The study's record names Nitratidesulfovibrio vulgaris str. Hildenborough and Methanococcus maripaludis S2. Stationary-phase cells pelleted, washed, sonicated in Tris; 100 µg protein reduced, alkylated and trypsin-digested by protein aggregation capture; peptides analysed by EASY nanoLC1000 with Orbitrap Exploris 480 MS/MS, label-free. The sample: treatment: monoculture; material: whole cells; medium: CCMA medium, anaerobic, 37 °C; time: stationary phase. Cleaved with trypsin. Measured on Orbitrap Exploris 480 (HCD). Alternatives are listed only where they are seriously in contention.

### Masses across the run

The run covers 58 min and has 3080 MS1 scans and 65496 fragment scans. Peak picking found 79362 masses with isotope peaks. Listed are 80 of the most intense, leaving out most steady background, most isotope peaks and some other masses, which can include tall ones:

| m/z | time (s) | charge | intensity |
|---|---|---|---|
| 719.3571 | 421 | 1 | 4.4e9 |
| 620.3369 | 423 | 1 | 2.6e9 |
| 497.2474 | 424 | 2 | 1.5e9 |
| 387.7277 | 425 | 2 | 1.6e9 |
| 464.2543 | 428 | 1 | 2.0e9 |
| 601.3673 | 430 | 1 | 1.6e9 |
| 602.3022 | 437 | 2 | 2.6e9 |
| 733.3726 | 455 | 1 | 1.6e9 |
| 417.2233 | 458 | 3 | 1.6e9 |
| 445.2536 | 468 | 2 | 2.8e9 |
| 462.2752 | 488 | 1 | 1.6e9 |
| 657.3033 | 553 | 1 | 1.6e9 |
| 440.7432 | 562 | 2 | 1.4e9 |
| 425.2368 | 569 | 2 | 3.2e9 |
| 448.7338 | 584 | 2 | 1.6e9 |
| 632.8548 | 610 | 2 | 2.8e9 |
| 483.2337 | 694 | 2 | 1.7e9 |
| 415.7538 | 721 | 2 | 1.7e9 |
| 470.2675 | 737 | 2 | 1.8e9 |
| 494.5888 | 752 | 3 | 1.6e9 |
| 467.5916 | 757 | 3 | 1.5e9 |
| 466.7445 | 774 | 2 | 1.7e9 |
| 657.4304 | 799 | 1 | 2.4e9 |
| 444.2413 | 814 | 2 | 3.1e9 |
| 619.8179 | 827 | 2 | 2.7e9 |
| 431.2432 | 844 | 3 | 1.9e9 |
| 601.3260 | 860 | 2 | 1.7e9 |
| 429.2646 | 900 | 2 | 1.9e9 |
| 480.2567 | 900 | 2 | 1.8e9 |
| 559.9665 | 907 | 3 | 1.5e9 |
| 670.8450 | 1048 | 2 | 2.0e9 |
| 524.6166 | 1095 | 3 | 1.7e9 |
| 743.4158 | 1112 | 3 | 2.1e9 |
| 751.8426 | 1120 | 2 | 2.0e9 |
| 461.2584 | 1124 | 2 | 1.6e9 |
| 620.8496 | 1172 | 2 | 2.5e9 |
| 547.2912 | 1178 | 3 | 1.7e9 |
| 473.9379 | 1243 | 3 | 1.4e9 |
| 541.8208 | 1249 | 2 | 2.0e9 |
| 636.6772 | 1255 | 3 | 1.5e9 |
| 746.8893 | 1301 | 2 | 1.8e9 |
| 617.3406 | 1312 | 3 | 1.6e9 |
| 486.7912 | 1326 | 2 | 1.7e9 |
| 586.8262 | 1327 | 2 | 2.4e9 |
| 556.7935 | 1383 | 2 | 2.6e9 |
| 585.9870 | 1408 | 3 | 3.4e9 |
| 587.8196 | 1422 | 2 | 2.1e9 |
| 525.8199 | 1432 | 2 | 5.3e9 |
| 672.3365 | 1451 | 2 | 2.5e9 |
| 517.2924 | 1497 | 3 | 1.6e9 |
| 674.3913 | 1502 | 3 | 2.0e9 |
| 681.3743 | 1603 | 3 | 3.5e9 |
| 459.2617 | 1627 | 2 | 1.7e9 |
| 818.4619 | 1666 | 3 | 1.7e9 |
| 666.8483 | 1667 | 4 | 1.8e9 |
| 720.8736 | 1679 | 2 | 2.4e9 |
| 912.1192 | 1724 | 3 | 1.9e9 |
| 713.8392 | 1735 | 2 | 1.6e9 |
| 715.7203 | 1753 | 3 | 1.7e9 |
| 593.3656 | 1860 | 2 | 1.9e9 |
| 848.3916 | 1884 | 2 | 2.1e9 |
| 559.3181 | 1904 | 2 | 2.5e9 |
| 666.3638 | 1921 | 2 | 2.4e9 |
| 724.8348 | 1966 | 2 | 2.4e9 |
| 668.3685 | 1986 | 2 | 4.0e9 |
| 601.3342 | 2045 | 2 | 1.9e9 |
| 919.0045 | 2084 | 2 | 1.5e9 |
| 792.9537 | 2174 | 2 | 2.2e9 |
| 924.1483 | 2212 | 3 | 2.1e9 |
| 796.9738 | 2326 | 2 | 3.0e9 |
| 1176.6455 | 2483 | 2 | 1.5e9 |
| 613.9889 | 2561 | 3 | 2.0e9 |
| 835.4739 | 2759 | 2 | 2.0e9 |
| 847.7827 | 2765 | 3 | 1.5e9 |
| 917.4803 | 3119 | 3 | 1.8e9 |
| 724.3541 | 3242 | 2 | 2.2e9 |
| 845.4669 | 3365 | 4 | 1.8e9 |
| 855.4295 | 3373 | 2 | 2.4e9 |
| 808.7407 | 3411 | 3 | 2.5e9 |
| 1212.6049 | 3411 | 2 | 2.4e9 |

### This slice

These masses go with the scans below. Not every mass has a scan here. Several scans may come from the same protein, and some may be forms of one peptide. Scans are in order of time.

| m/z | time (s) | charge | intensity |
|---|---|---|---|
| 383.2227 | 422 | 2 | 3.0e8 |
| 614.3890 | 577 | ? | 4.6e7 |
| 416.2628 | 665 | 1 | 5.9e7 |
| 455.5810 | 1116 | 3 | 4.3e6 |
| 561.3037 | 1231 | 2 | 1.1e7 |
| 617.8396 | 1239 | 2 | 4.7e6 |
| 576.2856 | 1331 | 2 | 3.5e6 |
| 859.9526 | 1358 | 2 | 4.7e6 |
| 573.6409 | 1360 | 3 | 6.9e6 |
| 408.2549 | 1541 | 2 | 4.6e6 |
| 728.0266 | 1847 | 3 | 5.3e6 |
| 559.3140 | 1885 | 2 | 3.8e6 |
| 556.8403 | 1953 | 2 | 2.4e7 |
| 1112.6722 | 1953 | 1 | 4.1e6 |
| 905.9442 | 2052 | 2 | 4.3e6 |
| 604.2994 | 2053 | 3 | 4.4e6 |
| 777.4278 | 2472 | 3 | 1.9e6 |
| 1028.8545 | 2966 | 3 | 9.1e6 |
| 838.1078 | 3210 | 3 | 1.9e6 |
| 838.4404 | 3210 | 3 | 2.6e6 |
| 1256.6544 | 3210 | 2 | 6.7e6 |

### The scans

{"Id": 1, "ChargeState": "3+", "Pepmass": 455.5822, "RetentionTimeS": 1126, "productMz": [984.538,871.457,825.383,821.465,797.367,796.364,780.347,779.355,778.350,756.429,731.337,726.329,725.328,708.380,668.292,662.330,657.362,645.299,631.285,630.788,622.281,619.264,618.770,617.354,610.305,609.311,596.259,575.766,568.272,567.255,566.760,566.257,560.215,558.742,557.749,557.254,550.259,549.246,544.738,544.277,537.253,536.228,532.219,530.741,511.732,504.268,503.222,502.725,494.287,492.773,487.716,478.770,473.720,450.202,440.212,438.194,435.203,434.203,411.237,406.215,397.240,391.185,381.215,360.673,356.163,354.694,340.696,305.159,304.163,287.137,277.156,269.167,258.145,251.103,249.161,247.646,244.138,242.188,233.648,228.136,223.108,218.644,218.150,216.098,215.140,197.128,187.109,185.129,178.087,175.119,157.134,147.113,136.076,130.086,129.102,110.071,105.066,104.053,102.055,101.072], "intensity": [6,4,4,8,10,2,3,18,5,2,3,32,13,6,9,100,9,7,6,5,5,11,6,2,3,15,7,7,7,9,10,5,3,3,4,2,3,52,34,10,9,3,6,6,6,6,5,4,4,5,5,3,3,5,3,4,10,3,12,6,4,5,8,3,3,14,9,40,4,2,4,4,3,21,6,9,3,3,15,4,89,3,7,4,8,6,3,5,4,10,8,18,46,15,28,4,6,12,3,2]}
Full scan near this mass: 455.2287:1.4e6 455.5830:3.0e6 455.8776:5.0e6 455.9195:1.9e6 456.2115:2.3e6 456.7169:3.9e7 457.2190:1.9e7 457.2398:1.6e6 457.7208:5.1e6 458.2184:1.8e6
Sequences that fit:
- SRIHDVLYYAK (confidence 0.99)
Source protein: Conserved hypothetical archaeal protein (MMP0358, Q6M0B3)
Annotated peaks: 147.113 is y1; 218.150 is y2; 381.215 is y3; 544.277 is y4; 657.362 is y5; 756.429 is y6; 871.457 is y7; 244.138 is b2; 494.287 is b4; 247.646 is b4²⁺; 609.311 is b5; 305.159 is b5²⁺; 708.380 is b6; 354.694 is b6²⁺; 821.465 is b7; 411.237 is b7²⁺; 492.773 is b8²⁺; 129.102 is y1-H2O; 130.086 is y1-NH3; 110.071 is immonium H; 136.076 is immonium Y

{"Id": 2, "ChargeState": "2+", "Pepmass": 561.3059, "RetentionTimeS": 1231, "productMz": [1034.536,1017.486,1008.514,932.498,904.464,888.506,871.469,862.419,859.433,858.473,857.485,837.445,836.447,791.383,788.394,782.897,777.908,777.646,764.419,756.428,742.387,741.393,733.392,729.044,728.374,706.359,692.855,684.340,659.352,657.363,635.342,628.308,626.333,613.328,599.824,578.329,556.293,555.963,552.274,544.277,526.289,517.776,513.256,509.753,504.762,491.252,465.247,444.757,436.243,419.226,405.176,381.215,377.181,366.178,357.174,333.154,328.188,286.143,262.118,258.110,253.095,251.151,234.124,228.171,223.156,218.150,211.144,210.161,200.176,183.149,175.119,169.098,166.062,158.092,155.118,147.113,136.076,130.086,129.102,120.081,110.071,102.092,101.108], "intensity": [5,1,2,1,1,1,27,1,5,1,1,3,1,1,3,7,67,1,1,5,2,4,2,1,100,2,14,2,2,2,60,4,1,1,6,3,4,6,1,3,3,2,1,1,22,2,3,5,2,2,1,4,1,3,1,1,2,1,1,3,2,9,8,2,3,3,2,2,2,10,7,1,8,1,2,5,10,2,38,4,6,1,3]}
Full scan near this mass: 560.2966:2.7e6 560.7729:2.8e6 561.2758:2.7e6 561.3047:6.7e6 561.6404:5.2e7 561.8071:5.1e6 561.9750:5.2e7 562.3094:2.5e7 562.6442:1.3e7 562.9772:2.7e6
Compared with scan 1, this peptide measures about 243.13 Da lighter. The peaks in common include that scan's y1, y2, y3, y4, y5 and y6. Shifted by that mass: scan 1's b5 to 366.178 (b3 here), b6 to 465.247 (b4 here), b7 to 578.329 (b5 here).
Sequences that fit:
- IHDVLYYAK (confidence 0.99)
Source protein: Conserved hypothetical archaeal protein (MMP0358, Q6M0B3)
Annotated peaks: 147.113 is y1; 218.150 is y2; 381.215 is y3; 544.277 is y4; 657.363 is y5; 756.428 is y6; 1008.514 is y8; 504.762 is y8²⁺; 251.151 is b2; 366.178 is b3; 465.247 is b4; 578.329 is b5; 741.393 is b6; 904.464 is b7; 129.102 is y1-H2O; 130.086 is y1-NH3; 223.156 is a2; 328.188 is int(DVL); 491.252 is int(DVLY); 101.108 is immonium K; 110.071 is immonium H; 136.076 is immonium Y
Probably co-isolated: NFAEEIQNR/2 at m/z 560.77, with 175.119 is y1; 262.118 is b2; 333.154 is b3; 659.352 is y5; 788.394 is y6; 859.433 is y7

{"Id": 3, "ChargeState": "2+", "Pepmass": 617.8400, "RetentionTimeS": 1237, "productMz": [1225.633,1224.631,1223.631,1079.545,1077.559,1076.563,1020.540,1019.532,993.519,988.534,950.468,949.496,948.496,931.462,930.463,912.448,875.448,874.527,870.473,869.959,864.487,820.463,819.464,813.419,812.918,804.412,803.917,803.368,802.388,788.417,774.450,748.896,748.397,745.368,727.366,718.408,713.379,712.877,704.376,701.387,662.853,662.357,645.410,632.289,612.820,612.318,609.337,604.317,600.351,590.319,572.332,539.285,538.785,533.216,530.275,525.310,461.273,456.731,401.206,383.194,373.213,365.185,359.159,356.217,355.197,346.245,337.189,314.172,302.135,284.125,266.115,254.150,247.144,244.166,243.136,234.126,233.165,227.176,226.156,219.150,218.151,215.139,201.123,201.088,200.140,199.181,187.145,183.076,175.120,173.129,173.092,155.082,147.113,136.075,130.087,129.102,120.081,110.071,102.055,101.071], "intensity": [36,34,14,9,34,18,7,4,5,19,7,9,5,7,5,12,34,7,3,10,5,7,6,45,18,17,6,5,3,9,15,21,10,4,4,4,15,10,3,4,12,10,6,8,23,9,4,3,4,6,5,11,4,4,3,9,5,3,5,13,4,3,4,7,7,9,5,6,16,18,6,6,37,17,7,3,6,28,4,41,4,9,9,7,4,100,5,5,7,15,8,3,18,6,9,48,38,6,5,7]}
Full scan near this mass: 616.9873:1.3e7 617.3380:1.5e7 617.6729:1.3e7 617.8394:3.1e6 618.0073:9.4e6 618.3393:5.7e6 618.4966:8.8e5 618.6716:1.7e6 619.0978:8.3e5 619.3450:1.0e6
Sequences that fit:
- VFISSETQVPK (confidence 0.99)
Source protein: Conserved hypothetical archaeal protein (MMP0358, Q6M0B3)
Annotated peaks: 147.113 is y1; 244.166 is y2; 701.387 is y6; 788.417 is y7; 875.448 is y8; 988.534 is y9; 247.144 is b2; 129.102 is y1-H2O; 130.087 is y1-NH3; 226.156 is y2-H2O; 219.150 is a2; 101.071 is immonium Q; 102.055 is immonium E; 120.081 is immonium F
Probably co-isolated: LIEATVFGAETKEDAKK/3 at m/z 617.34, with 227.176 is b2; 346.245 is y3; 356.217 is b3; 461.273 is y4; 590.319 is y5; 718.408 is y6; 819.464 is y7; 948.496 is y8; 1019.532 is y9; 1076.563 is y10; 1223.631 is y11

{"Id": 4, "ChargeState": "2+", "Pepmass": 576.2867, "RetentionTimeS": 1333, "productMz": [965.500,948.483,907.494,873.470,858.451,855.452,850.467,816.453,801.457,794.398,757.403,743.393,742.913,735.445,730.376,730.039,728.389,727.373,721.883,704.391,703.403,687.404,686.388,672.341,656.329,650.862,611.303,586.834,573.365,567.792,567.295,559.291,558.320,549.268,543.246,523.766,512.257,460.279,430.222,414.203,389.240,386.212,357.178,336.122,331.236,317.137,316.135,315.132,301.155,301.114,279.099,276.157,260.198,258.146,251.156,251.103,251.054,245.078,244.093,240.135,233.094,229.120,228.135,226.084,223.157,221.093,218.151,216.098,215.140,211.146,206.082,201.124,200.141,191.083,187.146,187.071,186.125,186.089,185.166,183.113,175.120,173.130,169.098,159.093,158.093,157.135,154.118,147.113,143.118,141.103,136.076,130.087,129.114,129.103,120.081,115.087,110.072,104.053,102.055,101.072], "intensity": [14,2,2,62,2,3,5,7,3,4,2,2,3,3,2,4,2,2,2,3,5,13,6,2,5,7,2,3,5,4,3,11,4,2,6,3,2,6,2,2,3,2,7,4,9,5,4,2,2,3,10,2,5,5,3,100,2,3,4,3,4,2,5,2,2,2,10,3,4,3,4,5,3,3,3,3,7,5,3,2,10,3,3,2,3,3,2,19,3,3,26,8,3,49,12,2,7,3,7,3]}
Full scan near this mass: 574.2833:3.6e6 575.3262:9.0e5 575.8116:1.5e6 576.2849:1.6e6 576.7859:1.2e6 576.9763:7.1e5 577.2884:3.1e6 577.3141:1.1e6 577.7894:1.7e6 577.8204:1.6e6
Sequences that fit:
- DYGENLEIAK (confidence 0.99)
Source protein: Conserved hypothetical archaeal protein (MMP0358, Q6M0B3)
Annotated peaks: 147.113 is y1; 218.151 is y2; 331.236 is y3; 460.279 is y4; 573.365 is y5; 687.404 is y6; 816.453 is y7; 873.470 is y8; 279.099 is b2; 336.122 is b3; 129.103 is y1-H2O; 130.087 is y1-NH3; 200.141 is y2-H2O; 201.124 is y2-NH3; 855.452 is y8-H2O; 251.103 is a2; 187.071 is int(GE); 216.098 is int(EN-CO); 221.093 is int(YG); 226.084 is int(EN-H2O); 228.135 is int(NL); 244.093 is int(EN); 301.114 is int(GEN); 357.178 is int(ENL); 414.203 is int(GENL); 102.055 is immonium E; 136.076 is immonium Y
Probably co-isolated: GKDFSNLLEK/2 at m/z 575.81, with 186.125 is b2; 276.157 is y2; 389.240 is y3; 703.403 is y6; 850.467 is y7; 965.500 is y8

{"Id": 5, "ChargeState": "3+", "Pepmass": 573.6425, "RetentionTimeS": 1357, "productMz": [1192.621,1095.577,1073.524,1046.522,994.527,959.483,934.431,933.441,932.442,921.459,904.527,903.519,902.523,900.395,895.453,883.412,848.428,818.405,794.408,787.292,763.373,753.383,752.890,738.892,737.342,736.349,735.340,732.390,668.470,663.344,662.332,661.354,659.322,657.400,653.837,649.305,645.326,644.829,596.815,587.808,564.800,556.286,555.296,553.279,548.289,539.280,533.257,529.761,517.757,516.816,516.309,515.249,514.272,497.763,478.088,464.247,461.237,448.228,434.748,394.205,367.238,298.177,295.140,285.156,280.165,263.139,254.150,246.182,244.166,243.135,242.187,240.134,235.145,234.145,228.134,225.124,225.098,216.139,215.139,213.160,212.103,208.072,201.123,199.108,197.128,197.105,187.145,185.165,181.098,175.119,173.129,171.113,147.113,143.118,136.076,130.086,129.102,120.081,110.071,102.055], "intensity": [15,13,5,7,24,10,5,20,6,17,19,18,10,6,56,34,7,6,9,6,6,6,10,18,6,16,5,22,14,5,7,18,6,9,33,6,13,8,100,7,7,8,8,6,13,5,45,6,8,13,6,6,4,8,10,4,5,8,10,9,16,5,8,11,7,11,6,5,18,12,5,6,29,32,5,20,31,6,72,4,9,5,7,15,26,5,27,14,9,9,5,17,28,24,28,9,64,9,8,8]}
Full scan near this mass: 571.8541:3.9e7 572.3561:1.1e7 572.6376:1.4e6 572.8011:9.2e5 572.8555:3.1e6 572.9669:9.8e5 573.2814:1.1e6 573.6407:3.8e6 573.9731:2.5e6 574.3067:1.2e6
Sequences that fit:
- ELGLNPTVYAKPSDSK (confidence 0.99)
Source protein: Conserved hypothetical archaeal protein (MMP0358, Q6M0B3)
Annotated peaks: 147.113 is y1; 234.145 is y2; 533.257 is y5; 661.354 is y6; 732.390 is y7; 895.453 is y8; 448.228 is y8²⁺; 994.527 is y9; 497.763 is y9²⁺; 1095.577 is y10; 548.289 is y10²⁺; 1192.621 is y11; 596.815 is y11²⁺; 653.837 is y12²⁺; 738.892 is y14²⁺; 243.135 is b2; 129.102 is y1-H2O; 130.086 is y1-NH3; 515.249 is y5-H2O; 539.280 is y10-H2O²⁺; 587.808 is y11-H2O²⁺; 644.829 is y12-H2O²⁺; 645.326 is y12-NH3²⁺; 225.124 is b2-H2O; 102.055 is a1; 215.139 is a2; 143.118 is int(LG-CO); 171.113 is int(LG); 173.129 is int(TV-CO); 181.098 is int(PT-H2O); 199.108 is int(PT); 201.123 is int(TV); 212.103 is int(NP); 228.134 is int(LN); 235.145 is int(VY-CO); 263.139 is int(VY); 280.165 is int(PTV-H2O); 285.156 is int(GLN); 298.177 is int(PTV); 461.237 is int(PTVY); 136.076 is immonium Y

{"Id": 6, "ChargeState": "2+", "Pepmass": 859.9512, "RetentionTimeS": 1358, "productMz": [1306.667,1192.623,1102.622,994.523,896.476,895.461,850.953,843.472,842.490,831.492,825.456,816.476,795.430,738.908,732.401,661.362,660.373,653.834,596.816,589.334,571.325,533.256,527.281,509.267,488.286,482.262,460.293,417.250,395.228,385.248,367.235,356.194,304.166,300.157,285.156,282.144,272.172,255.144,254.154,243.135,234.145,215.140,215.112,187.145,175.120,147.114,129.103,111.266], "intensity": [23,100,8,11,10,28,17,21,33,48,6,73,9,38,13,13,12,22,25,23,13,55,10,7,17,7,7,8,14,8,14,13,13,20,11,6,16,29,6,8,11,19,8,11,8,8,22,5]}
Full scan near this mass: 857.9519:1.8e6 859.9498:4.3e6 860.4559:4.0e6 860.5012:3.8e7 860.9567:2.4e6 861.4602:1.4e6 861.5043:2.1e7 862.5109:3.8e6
The same neutral mass as scan 5, in a different charge state and at about the same time. Shared peaks include scan 5's y5, y6, y7, y8, y9, y11, y11²⁺ and y12²⁺.
Sequences that fit:
- ELGLNPTVYAKPSDSK (confidence 0.99)
Source protein: Conserved hypothetical archaeal protein (MMP0358, Q6M0B3)
Annotated peaks: 147.114 is y1; 234.145 is y2; 533.256 is y5; 661.362 is y6; 732.401 is y7; 895.461 is y8; 994.523 is y9; 1192.623 is y11; 596.816 is y11²⁺; 1306.667 is y12; 653.834 is y12²⁺; 795.430 is y15²⁺; 243.135 is b2; 300.157 is b3; 527.281 is b5; 129.103 is y1-H2O; 282.144 is b3-H2O; 395.228 is b4-H2O; 509.267 is b5-H2O; 215.140 is a2; 850.953 is parent-H2O²⁺; 285.156 is int(GLN); 660.373 is int(PTVYAK)

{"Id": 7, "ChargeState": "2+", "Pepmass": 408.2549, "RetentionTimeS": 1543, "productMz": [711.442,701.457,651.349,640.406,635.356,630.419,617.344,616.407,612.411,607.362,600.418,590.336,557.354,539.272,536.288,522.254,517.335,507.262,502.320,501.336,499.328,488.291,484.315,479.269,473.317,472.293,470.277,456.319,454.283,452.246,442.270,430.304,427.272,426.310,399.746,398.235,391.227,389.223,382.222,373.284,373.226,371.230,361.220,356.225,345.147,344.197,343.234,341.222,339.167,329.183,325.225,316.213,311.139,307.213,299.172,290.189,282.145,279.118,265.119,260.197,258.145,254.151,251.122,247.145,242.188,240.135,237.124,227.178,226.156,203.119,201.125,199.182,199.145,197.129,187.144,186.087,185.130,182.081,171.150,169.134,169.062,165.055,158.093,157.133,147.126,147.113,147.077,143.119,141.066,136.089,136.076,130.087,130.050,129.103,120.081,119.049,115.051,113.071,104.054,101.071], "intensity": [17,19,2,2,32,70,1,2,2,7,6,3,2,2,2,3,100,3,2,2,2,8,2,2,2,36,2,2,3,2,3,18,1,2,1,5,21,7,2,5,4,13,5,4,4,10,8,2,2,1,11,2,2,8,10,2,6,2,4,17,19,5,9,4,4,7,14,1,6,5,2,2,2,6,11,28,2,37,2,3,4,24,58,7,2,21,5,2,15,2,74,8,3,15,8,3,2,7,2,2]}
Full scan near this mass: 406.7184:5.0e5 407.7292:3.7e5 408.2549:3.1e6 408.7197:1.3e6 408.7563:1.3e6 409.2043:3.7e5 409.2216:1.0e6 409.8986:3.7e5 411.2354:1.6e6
Sequences that fit:
- NAIKELK (confidence 0.40)
- none of these (confidence 0.60)
Annotated peaks: 147.113 is y1; 260.197 is y2; 517.335 is y4; 630.419 is y5; 701.457 is y6; 186.087 is b2; 299.172 is b3; 427.272 is b4; 129.103 is y1-H2O; 130.087 is y1-NH3; 242.188 is y2-H2O; 371.230 is y3-H2O; 499.328 is y4-H2O; 612.411 is y5-H2O; 169.062 is b2-NH3; 282.145 is b3-NH3; 158.093 is a2; 442.270 is int(AIKE); 484.315 is int(IKEL)

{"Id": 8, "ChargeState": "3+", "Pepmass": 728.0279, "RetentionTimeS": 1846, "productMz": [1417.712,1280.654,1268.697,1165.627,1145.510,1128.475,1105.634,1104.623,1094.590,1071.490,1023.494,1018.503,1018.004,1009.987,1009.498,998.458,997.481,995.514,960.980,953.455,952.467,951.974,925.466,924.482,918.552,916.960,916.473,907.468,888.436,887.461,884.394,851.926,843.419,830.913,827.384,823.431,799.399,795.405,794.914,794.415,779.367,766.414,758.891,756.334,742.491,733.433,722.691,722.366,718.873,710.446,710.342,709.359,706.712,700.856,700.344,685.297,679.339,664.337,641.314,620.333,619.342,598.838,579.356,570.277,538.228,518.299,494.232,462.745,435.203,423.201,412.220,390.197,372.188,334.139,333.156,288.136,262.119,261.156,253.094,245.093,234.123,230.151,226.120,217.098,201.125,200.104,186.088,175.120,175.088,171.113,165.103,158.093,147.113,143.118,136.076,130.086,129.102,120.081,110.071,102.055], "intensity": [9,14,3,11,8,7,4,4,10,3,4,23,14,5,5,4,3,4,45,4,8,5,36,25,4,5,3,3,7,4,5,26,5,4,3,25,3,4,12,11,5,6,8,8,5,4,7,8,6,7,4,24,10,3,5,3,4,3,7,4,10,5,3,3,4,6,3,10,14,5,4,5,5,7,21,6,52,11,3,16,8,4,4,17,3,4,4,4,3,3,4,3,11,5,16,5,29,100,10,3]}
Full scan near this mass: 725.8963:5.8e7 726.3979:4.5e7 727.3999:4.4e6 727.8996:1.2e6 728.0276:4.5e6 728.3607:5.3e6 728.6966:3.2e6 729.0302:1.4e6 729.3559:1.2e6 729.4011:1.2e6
Sequences that fit:
- FNAFDAVHDAGITGFTKENK (confidence 0.99)
Source protein: Conserved hypothetical archaeal protein (MMP0358, Q6M0B3)
Annotated peaks: 147.113 is y1; 261.156 is y2; 390.197 is y3; 518.299 is y4; 619.342 is y5; 766.414 is y6; 823.431 is y7; 412.220 is y7²⁺; 924.482 is y8; 462.745 is y8²⁺; 1094.590 is y10; 1165.627 is y11; 1280.654 is y12; 1417.712 is y13; 709.359 is y13²⁺; 758.891 is y14²⁺; 794.415 is y15²⁺; 851.926 is y16²⁺; 925.466 is y17²⁺; 960.980 is y18²⁺; 1018.004 is y19²⁺; 262.119 is b2; 333.156 is b3; 1145.510 is b11; 129.102 is y1-H2O; 130.086 is y1-NH3; 372.188 is y3-H2O; 907.468 is y8-NH3; 700.344 is y13-H2O²⁺; 700.856 is y13-NH3²⁺; 843.419 is y16-NH3²⁺; 916.960 is y17-NH3²⁺; 951.974 is y18-H2O²⁺; 1009.498 is y19-NH3²⁺; 245.093 is b2-NH3; 1128.475 is b11-NH3; 888.436 is b17-NH3²⁺; 952.467 is b18-H2O²⁺; 234.123 is a2; 143.118 is int(AV-CO); 158.093 is int(NA-CO); 171.113 is int(AV); 186.088 is int(NA); 230.151 is int(TK); 253.094 is int(HD); 334.139 is int(AFD); 423.201 is int(DAVH); 102.055 is immonium E; 110.071 is immonium H; 120.081 is immonium F; 794.914 is y15²⁺ M+1; 1018.503 is y19²⁺ M+1

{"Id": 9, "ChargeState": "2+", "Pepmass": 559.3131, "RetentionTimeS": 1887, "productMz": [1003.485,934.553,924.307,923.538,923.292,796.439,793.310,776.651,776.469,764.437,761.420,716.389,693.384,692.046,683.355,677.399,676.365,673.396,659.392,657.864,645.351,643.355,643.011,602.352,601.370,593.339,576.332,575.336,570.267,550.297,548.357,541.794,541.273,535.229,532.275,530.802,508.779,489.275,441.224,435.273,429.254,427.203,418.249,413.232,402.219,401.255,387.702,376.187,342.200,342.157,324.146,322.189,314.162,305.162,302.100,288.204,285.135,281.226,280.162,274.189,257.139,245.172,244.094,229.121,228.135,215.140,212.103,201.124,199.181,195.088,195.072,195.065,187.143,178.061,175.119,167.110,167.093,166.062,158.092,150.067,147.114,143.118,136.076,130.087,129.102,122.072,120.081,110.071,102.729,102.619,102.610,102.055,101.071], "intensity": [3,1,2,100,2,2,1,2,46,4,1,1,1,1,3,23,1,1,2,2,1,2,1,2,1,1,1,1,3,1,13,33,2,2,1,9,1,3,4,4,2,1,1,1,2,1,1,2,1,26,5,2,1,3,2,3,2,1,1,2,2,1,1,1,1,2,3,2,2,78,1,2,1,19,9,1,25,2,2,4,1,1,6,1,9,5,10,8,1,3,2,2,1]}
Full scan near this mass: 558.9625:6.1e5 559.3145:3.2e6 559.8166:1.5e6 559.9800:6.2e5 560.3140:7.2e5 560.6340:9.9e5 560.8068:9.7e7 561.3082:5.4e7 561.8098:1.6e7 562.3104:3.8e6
Sequences that fit:
- GHFVELLFR (confidence 0.99)
Source protein: Conserved hypothetical archaeal protein (MMP0358, Q6M0B3)
Annotated peaks: 175.119 is y1; 322.189 is y2; 435.273 is y3; 548.357 is y4; 677.399 is y5; 776.469 is y6; 923.538 is y7; 530.802 is y8²⁺; 195.088 is b2; 342.157 is b3; 441.224 is b4; 570.267 is b5; 683.355 is b6; 796.439 is b7; 158.092 is y1-NH3; 305.162 is y2-NH3; 418.249 is y3-NH3; 659.392 is y5-H2O; 324.146 is b3-H2O; 167.093 is a2; 314.162 is a3; 413.232 is a4; 201.124 is int(VE-CO); 229.121 is int(VE); 257.139 is int(HF-CO); 285.135 is int(HF); 342.200 is int(VEL); 376.187 is int(FVE); 489.275 is int(FVEL); 102.055 is immonium E; 110.071 is immonium H; 120.081 is immonium F

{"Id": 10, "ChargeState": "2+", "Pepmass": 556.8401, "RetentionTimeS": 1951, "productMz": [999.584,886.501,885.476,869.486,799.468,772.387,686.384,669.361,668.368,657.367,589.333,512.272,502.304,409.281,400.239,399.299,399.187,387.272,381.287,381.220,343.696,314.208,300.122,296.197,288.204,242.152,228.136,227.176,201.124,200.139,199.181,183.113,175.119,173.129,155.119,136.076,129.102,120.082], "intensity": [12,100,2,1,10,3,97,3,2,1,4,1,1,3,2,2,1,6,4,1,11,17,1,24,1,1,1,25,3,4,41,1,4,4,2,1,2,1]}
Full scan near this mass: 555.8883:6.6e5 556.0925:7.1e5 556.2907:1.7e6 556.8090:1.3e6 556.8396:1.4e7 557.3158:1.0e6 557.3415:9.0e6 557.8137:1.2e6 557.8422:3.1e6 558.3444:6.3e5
Sequences that fit:
- ILSLPSDVLR (confidence 0.99)
Source protein: Conserved hypothetical archaeal protein (MMP0358, Q6M0B3)
Annotated peaks: 175.119 is y1; 288.204 is y2; 387.272 is y3; 502.304 is y4; 589.333 is y5; 686.384 is y6; 343.696 is y6²⁺; 799.468 is y7; 400.239 is y7²⁺; 886.501 is y8; 999.584 is y9; 227.176 is b2; 314.208 is b3; 668.368 is y6-H2O; 669.361 is y6-NH3; 296.197 is b3-H2O; 409.281 is b4-H2O; 199.181 is a2; 173.129 is int(LS-CO); 183.113 is int(LS-H2O); 201.124 is int(LS); 300.122 is int(PSD); 399.187 is int(PSDV); 512.272 is int(PSDVL)

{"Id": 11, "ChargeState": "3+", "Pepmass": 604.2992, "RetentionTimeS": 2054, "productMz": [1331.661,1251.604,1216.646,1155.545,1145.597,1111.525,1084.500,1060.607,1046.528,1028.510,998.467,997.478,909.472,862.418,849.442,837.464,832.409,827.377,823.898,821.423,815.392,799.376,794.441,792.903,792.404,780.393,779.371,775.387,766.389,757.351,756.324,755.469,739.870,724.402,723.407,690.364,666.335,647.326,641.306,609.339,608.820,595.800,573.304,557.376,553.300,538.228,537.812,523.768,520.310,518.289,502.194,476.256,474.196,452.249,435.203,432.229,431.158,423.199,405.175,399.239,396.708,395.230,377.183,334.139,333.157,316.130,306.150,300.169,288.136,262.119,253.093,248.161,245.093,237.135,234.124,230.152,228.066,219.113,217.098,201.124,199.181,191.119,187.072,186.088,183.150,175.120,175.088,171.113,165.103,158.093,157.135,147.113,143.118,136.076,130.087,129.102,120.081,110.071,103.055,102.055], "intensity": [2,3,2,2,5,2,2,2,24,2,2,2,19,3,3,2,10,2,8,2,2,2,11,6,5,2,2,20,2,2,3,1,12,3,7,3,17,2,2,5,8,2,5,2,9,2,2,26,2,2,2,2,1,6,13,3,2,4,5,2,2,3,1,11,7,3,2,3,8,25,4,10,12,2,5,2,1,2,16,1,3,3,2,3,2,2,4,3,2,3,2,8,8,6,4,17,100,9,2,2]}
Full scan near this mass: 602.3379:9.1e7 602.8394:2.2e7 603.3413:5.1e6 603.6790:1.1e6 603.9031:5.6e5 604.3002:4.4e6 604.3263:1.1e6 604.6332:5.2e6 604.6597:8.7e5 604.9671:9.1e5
Compared with scan 8, this peptide measures about 371.19 Da lighter. Shared peaks include scan 8's b2, b3 and y1. Moved by the same mass: that scan's y5 to 248.161 (y2 here), y6 to 395.230 (y3 here), y7 to 452.249 (y4 here), y8 to 553.300 (y5 here), y10 to 723.407 (y7 here).
Sequences that fit:
- FNAFDAVHDAGITGFTK (confidence 0.99)
Source protein: Conserved hypothetical archaeal protein (MMP0358, Q6M0B3)
Annotated peaks: 147.113 is y1; 248.161 is y2; 395.230 is y3; 452.249 is y4; 553.300 is y5; 723.407 is y7; 794.441 is y8; 909.472 is y9; 1046.528 is y10; 523.768 is y10²⁺; 1145.597 is y11; 573.304 is y11²⁺; 1216.646 is y12; 608.820 is y12²⁺; 1331.661 is y13; 666.335 is y13²⁺; 739.870 is y14²⁺; 775.387 is y15²⁺; 832.409 is y16²⁺; 262.119 is b2; 333.157 is b3; 129.102 is y1-H2O; 130.087 is y1-NH3; 230.152 is y2-H2O; 1028.510 is y10-H2O; 766.389 is y15-H2O²⁺; 245.093 is b2-NH3; 316.130 is b3-NH3; 234.124 is a2; 143.118 is int(AV-CO); 158.093 is int(NA-CO); 171.113 is int(AV); 186.088 is int(NA); 187.072 is int(DA); 191.119 is int(AF-CO); 219.113 is int(AF); 237.135 is int(VH); 253.093 is int(HD); 334.139 is int(AFD); 405.175 is int(AFDA); 423.199 is int(DAVH); 110.071 is immonium H; 120.081 is immonium F

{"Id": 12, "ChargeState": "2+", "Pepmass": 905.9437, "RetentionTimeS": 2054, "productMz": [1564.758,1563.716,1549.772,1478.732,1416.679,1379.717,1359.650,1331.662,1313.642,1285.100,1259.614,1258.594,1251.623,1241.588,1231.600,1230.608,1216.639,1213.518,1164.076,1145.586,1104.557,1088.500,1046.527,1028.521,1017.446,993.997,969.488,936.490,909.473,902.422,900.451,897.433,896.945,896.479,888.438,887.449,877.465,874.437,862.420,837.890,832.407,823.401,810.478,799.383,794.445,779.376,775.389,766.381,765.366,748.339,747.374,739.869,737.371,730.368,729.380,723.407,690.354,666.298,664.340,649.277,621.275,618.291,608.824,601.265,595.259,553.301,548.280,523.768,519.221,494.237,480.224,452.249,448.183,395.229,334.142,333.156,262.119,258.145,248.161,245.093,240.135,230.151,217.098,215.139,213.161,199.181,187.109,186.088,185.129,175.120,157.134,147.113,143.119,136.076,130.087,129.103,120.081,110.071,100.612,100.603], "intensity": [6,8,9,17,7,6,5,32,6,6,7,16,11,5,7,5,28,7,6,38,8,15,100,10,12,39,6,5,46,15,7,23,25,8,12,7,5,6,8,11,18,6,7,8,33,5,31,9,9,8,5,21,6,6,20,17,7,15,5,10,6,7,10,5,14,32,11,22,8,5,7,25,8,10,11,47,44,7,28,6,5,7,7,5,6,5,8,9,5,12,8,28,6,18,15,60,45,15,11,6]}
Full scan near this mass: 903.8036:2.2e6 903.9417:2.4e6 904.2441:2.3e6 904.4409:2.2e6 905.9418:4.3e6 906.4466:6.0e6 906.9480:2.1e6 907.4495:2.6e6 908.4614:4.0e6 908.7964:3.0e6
Same neutral mass as scan 11, at another charge and at about the same time. Shared peaks include that scan's y10²⁺, y11, y12, y12²⁺, y13, y14²⁺, y15²⁺ and y16²⁺.
Sequences that fit:
- FNAFDAVHDAGITGFTK (confidence 0.99)
Source protein: Conserved hypothetical archaeal protein (MMP0358, Q6M0B3)
Annotated peaks: 147.113 is y1; 248.161 is y2; 395.229 is y3; 452.249 is y4; 553.301 is y5; 723.407 is y7; 794.445 is y8; 909.473 is y9; 1046.527 is y10; 523.768 is y10²⁺; 1145.586 is y11; 1216.639 is y12; 608.824 is y12²⁺; 1331.662 is y13; 1478.732 is y14; 739.869 is y14²⁺; 1549.772 is y15; 775.389 is y15²⁺; 832.407 is y16²⁺; 262.119 is b2; 333.156 is b3; 480.224 is b4; 595.259 is b5; 666.298 is b6; 765.366 is b7; 902.422 is b8; 1017.446 is b9; 1088.500 is b10; 1258.594 is b12; 1359.650 is b13; 1416.679 is b14; 1563.716 is b15; 129.103 is y1-H2O; 130.087 is y1-NH3; 230.151 is y2-H2O; 1028.521 is y10-H2O; 1313.642 is y13-H2O; 766.381 is y15-H2O²⁺; 823.401 is y16-H2O²⁺; 245.093 is b2-NH3; 748.339 is b7-NH3; 621.275 is b12-NH3²⁺; 896.945 is parent-H2O²⁺; 897.433 is parent-NH3²⁺; 186.088 is int(NA); 215.139 is int(IT); 334.142 is int(AFD); 448.183 is int(NAFD); 110.071 is immonium H; 120.081 is immonium F

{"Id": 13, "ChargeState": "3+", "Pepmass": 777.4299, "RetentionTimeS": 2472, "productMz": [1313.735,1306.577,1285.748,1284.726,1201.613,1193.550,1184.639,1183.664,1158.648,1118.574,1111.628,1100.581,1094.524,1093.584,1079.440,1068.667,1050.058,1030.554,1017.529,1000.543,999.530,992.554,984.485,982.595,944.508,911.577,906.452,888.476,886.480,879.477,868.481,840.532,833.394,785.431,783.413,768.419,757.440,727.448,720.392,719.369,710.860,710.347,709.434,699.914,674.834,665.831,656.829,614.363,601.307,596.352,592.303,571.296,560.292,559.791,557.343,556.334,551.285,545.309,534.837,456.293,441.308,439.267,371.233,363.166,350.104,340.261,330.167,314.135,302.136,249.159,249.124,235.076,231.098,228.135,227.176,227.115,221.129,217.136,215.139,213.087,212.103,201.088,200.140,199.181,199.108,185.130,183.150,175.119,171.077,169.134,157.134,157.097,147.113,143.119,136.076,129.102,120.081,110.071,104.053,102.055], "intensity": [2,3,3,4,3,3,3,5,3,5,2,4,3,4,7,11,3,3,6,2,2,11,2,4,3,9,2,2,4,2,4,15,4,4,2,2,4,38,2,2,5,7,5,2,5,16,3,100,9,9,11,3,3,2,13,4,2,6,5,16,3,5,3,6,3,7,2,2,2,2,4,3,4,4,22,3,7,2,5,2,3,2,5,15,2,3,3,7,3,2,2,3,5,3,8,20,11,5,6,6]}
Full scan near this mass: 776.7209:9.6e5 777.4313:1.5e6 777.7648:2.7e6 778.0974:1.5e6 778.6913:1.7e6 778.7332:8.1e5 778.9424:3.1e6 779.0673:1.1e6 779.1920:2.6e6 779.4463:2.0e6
Sequences that fit:
- ILITDTQTMTTEAALLGTPALR (confidence 0.85)
- ILITDTQTMTTEAAILGTPALR (confidence 0.15)
I/L variants: identical fragment masses.
Source protein: Conserved hypothetical archaeal protein (MMP0358, Q6M0B3)
Annotated peaks (best match): 175.119 is y1; 456.293 is y4; 557.343 is y5; 614.363 is y6; 727.448 is y7; 840.532 is y8; 911.577 is y9; 982.595 is y10; 1313.735 is y13; 227.176 is b2; 340.261 is b3; 441.308 is b4; 556.334 is b5; 785.431 is b7; 886.480 is b8; 1017.529 is b9; 1118.574 is b10; 439.267 is y4-NH3; 596.352 is y6-H2O; 709.434 is y7-H2O; 768.419 is b7-NH3; 868.481 is b8-H2O; 999.530 is b9-H2O; 1100.581 is b10-H2O; 1201.613 is b11-H2O; 199.181 is a2; 157.134 is int(AL-CO); 185.130 is int(AL); 199.108 is int(TP); 201.088 is int(EA); 213.087 is int(TE-H2O); 215.139 is int(IT); 231.098 is int(TE); 302.136 is int(TEA); 330.167 is int(ITD); 102.055 is immonium E; 104.053 is immonium M; 1000.543 is b9-H2O M+1

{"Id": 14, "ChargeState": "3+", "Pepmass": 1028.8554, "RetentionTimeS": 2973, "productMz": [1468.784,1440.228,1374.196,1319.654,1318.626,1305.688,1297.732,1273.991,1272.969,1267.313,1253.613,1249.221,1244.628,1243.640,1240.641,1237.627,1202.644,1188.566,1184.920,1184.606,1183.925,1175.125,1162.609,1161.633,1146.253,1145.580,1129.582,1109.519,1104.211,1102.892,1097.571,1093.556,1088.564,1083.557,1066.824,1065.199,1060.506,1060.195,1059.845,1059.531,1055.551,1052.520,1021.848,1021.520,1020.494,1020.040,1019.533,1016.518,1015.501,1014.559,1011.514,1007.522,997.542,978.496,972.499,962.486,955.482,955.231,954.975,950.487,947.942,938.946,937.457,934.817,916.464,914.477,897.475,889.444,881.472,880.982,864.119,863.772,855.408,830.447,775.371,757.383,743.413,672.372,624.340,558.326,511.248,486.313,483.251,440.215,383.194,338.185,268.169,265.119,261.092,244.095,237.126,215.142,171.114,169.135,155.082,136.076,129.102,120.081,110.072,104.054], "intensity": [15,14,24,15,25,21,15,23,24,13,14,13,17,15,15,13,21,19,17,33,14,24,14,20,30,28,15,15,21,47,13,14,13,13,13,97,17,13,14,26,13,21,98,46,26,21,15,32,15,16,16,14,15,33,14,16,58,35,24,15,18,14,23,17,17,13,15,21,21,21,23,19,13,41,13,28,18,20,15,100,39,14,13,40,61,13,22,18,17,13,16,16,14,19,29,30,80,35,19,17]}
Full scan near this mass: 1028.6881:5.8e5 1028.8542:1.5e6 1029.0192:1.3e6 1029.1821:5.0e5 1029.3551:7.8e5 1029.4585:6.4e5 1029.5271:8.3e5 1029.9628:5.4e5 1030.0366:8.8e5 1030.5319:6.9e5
Sequences that fit: unknown

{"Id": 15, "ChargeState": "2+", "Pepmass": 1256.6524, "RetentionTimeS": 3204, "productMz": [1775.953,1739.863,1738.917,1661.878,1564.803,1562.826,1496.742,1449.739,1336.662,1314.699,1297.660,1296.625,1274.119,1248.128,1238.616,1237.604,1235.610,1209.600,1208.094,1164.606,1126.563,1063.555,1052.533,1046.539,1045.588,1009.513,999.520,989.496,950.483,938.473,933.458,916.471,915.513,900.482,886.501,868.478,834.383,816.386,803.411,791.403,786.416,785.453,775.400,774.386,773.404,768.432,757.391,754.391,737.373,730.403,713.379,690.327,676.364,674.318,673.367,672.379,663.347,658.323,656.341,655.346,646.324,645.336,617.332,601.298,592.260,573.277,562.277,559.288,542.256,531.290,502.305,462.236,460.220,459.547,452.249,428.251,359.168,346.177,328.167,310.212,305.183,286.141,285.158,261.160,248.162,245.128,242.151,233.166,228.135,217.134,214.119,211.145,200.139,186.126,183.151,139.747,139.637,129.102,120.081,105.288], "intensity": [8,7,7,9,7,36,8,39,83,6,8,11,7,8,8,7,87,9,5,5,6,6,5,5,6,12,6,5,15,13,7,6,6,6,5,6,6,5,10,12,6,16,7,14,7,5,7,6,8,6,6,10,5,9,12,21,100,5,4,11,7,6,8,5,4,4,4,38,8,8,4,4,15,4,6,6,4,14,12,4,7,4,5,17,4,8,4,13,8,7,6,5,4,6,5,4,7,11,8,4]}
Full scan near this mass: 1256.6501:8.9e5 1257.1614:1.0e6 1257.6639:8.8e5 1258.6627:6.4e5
Sequences that fit:
- LFMPFTNVLITPEAFQPNFGTK (confidence 0.99)
Source protein: Conserved hypothetical archaeal protein (MMP0358, Q6M0B3)
Annotated peaks: 248.162 is y2; 305.183 is y3; 452.249 is y4; 663.347 is y6; 791.403 is y7; 938.473 is y8; 1009.513 is y9; 1235.610 is y11; 1336.662 is y12; 1449.739 is y13; 1562.826 is y14; 1661.878 is y15; 1775.953 is y16; 1126.563 is y20²⁺; 261.160 is b2; 737.373 is b6; 950.483 is b8; 1063.555 is b9; 129.102 is y1-H2O; 645.336 is y6-H2O; 646.324 is y6-NH3; 773.404 is y7-H2O; 774.386 is y7-NH3; 1052.533 is y19-NH3²⁺; 834.383 is b7-NH3; 933.458 is b8-NH3; 1046.539 is b9-NH3; 233.166 is a2; 1248.128 is parent-NH3²⁺; 186.126 is int(NV-CO); 214.119 is int(NV); 217.134 is int(PF-CO); 245.128 is int(PF); 328.167 is int(PFT-H2O); 346.177 is int(PFT); 428.251 is int(TNVL); 460.220 is int(PFTN); 462.236 is int(FTNV); 559.288 is int(PFTNV); 120.081 is immonium F

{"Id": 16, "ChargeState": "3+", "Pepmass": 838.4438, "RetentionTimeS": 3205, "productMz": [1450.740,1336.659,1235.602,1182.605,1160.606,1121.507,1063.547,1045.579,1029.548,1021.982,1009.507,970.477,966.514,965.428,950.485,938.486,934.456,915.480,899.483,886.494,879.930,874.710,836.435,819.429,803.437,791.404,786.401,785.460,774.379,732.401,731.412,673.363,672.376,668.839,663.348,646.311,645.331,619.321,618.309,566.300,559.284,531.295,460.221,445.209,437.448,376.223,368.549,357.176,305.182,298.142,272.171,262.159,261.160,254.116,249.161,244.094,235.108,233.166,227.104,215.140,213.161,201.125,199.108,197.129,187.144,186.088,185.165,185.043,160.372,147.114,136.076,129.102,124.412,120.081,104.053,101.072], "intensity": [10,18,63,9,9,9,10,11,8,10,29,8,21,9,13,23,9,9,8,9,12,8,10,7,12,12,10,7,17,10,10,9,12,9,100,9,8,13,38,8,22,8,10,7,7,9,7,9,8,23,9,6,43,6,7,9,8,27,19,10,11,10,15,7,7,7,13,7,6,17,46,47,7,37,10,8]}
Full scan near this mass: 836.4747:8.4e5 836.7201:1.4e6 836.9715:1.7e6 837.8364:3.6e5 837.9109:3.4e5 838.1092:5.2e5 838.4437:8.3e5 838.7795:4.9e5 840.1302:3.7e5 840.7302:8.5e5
Sequences that fit:
- LFMPFTNVLITPEAFQPNFGTK isolated at M+1 (confidence 0.99)
Source protein: Conserved hypothetical archaeal protein (MMP0358, Q6M0B3)
Annotated peaks: 147.114 is y1; 305.182 is y3; 566.300 is y5; 663.348 is y6; 791.404 is y7; 938.486 is y8; 1009.507 is y9; 1235.602 is y11; 618.309 is y11²⁺; 1336.659 is y12; 668.839 is y12²⁺; 261.160 is b2; 950.485 is b8; 1063.547 is b9; 129.102 is y1-H2O; 645.331 is y6-H2O; 646.311 is y6-NH3; 774.379 is y7-NH3; 1121.507 is y10-NH3; 233.166 is a2; 185.165 is int(VL-CO); 187.144 is int(IT-CO); 197.129 is int(IT-H2O); 199.108 is int(TP); 213.161 is int(VL); 215.140 is int(IT); 227.104 is int(PE); 298.142 is int(PEA); 445.209 is int(PEAF); 460.221 is int(PFTN); 672.376 is int(PFTNVL); 101.072 is immonium Q; 104.053 is immonium M; 120.081 is immonium F

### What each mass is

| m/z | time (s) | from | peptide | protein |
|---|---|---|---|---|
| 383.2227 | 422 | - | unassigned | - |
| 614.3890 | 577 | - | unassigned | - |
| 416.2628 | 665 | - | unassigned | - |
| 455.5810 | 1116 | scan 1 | SRIHDVLYYAK | Conserved hypothetical archaeal protein (Q6M0B3) |
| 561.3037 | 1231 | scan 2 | IHDVLYYAK | Conserved hypothetical archaeal protein (Q6M0B3) |
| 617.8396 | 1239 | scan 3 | VFISSETQVPK | Conserved hypothetical archaeal protein (Q6M0B3) |
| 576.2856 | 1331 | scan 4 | DYGENLEIAK | Conserved hypothetical archaeal protein (Q6M0B3) |
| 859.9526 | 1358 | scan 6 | ELGLNPTVYAKPSDSK | Conserved hypothetical archaeal protein (Q6M0B3) |
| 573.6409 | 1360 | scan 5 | ELGLNPTVYAKPSDSK | Conserved hypothetical archaeal protein (Q6M0B3) |
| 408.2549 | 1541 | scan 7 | NAIKELK (only a guess) | - |
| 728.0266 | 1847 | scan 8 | FNAFDAVHDAGITGFTKENK | Conserved hypothetical archaeal protein (Q6M0B3) |
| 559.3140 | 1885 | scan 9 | GHFVELLFR | Conserved hypothetical archaeal protein (Q6M0B3) |
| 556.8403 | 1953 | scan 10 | ILSLPSDVLR | Conserved hypothetical archaeal protein (Q6M0B3) |
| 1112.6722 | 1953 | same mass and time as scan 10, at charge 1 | ILSLPSDVLR | Conserved hypothetical archaeal protein (Q6M0B3) |
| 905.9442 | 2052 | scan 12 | FNAFDAVHDAGITGFTK | Conserved hypothetical archaeal protein (Q6M0B3) |
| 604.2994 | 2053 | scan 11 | FNAFDAVHDAGITGFTK | Conserved hypothetical archaeal protein (Q6M0B3) |
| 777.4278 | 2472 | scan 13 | ILITDTQTMTTEAALLGTPALR | Conserved hypothetical archaeal protein (Q6M0B3) |
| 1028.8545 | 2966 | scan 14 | unassigned | - |
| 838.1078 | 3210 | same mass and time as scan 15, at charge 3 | LFMPFTNVLITPEAFQPNFGTK | Conserved hypothetical archaeal protein (Q6M0B3) |
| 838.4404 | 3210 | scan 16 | LFMPFTNVLITPEAFQPNFGTK isolated at M+1 | Conserved hypothetical archaeal protein (Q6M0B3) |
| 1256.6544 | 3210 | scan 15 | LFMPFTNVLITPEAFQPNFGTK | Conserved hypothetical archaeal protein (Q6M0B3) |

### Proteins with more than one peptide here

- Scans 1, 2, 3, 4, 5, 6, 8, 9, 10, 11, 12, 13, 15 and 16: 11 peptides of Conserved hypothetical archaeal protein (MMP0358, Q6M0B3). These scans cover residues 27-61, 65-74, 125-146, 187-206, 219-229 and 241-273 of its 373 residues.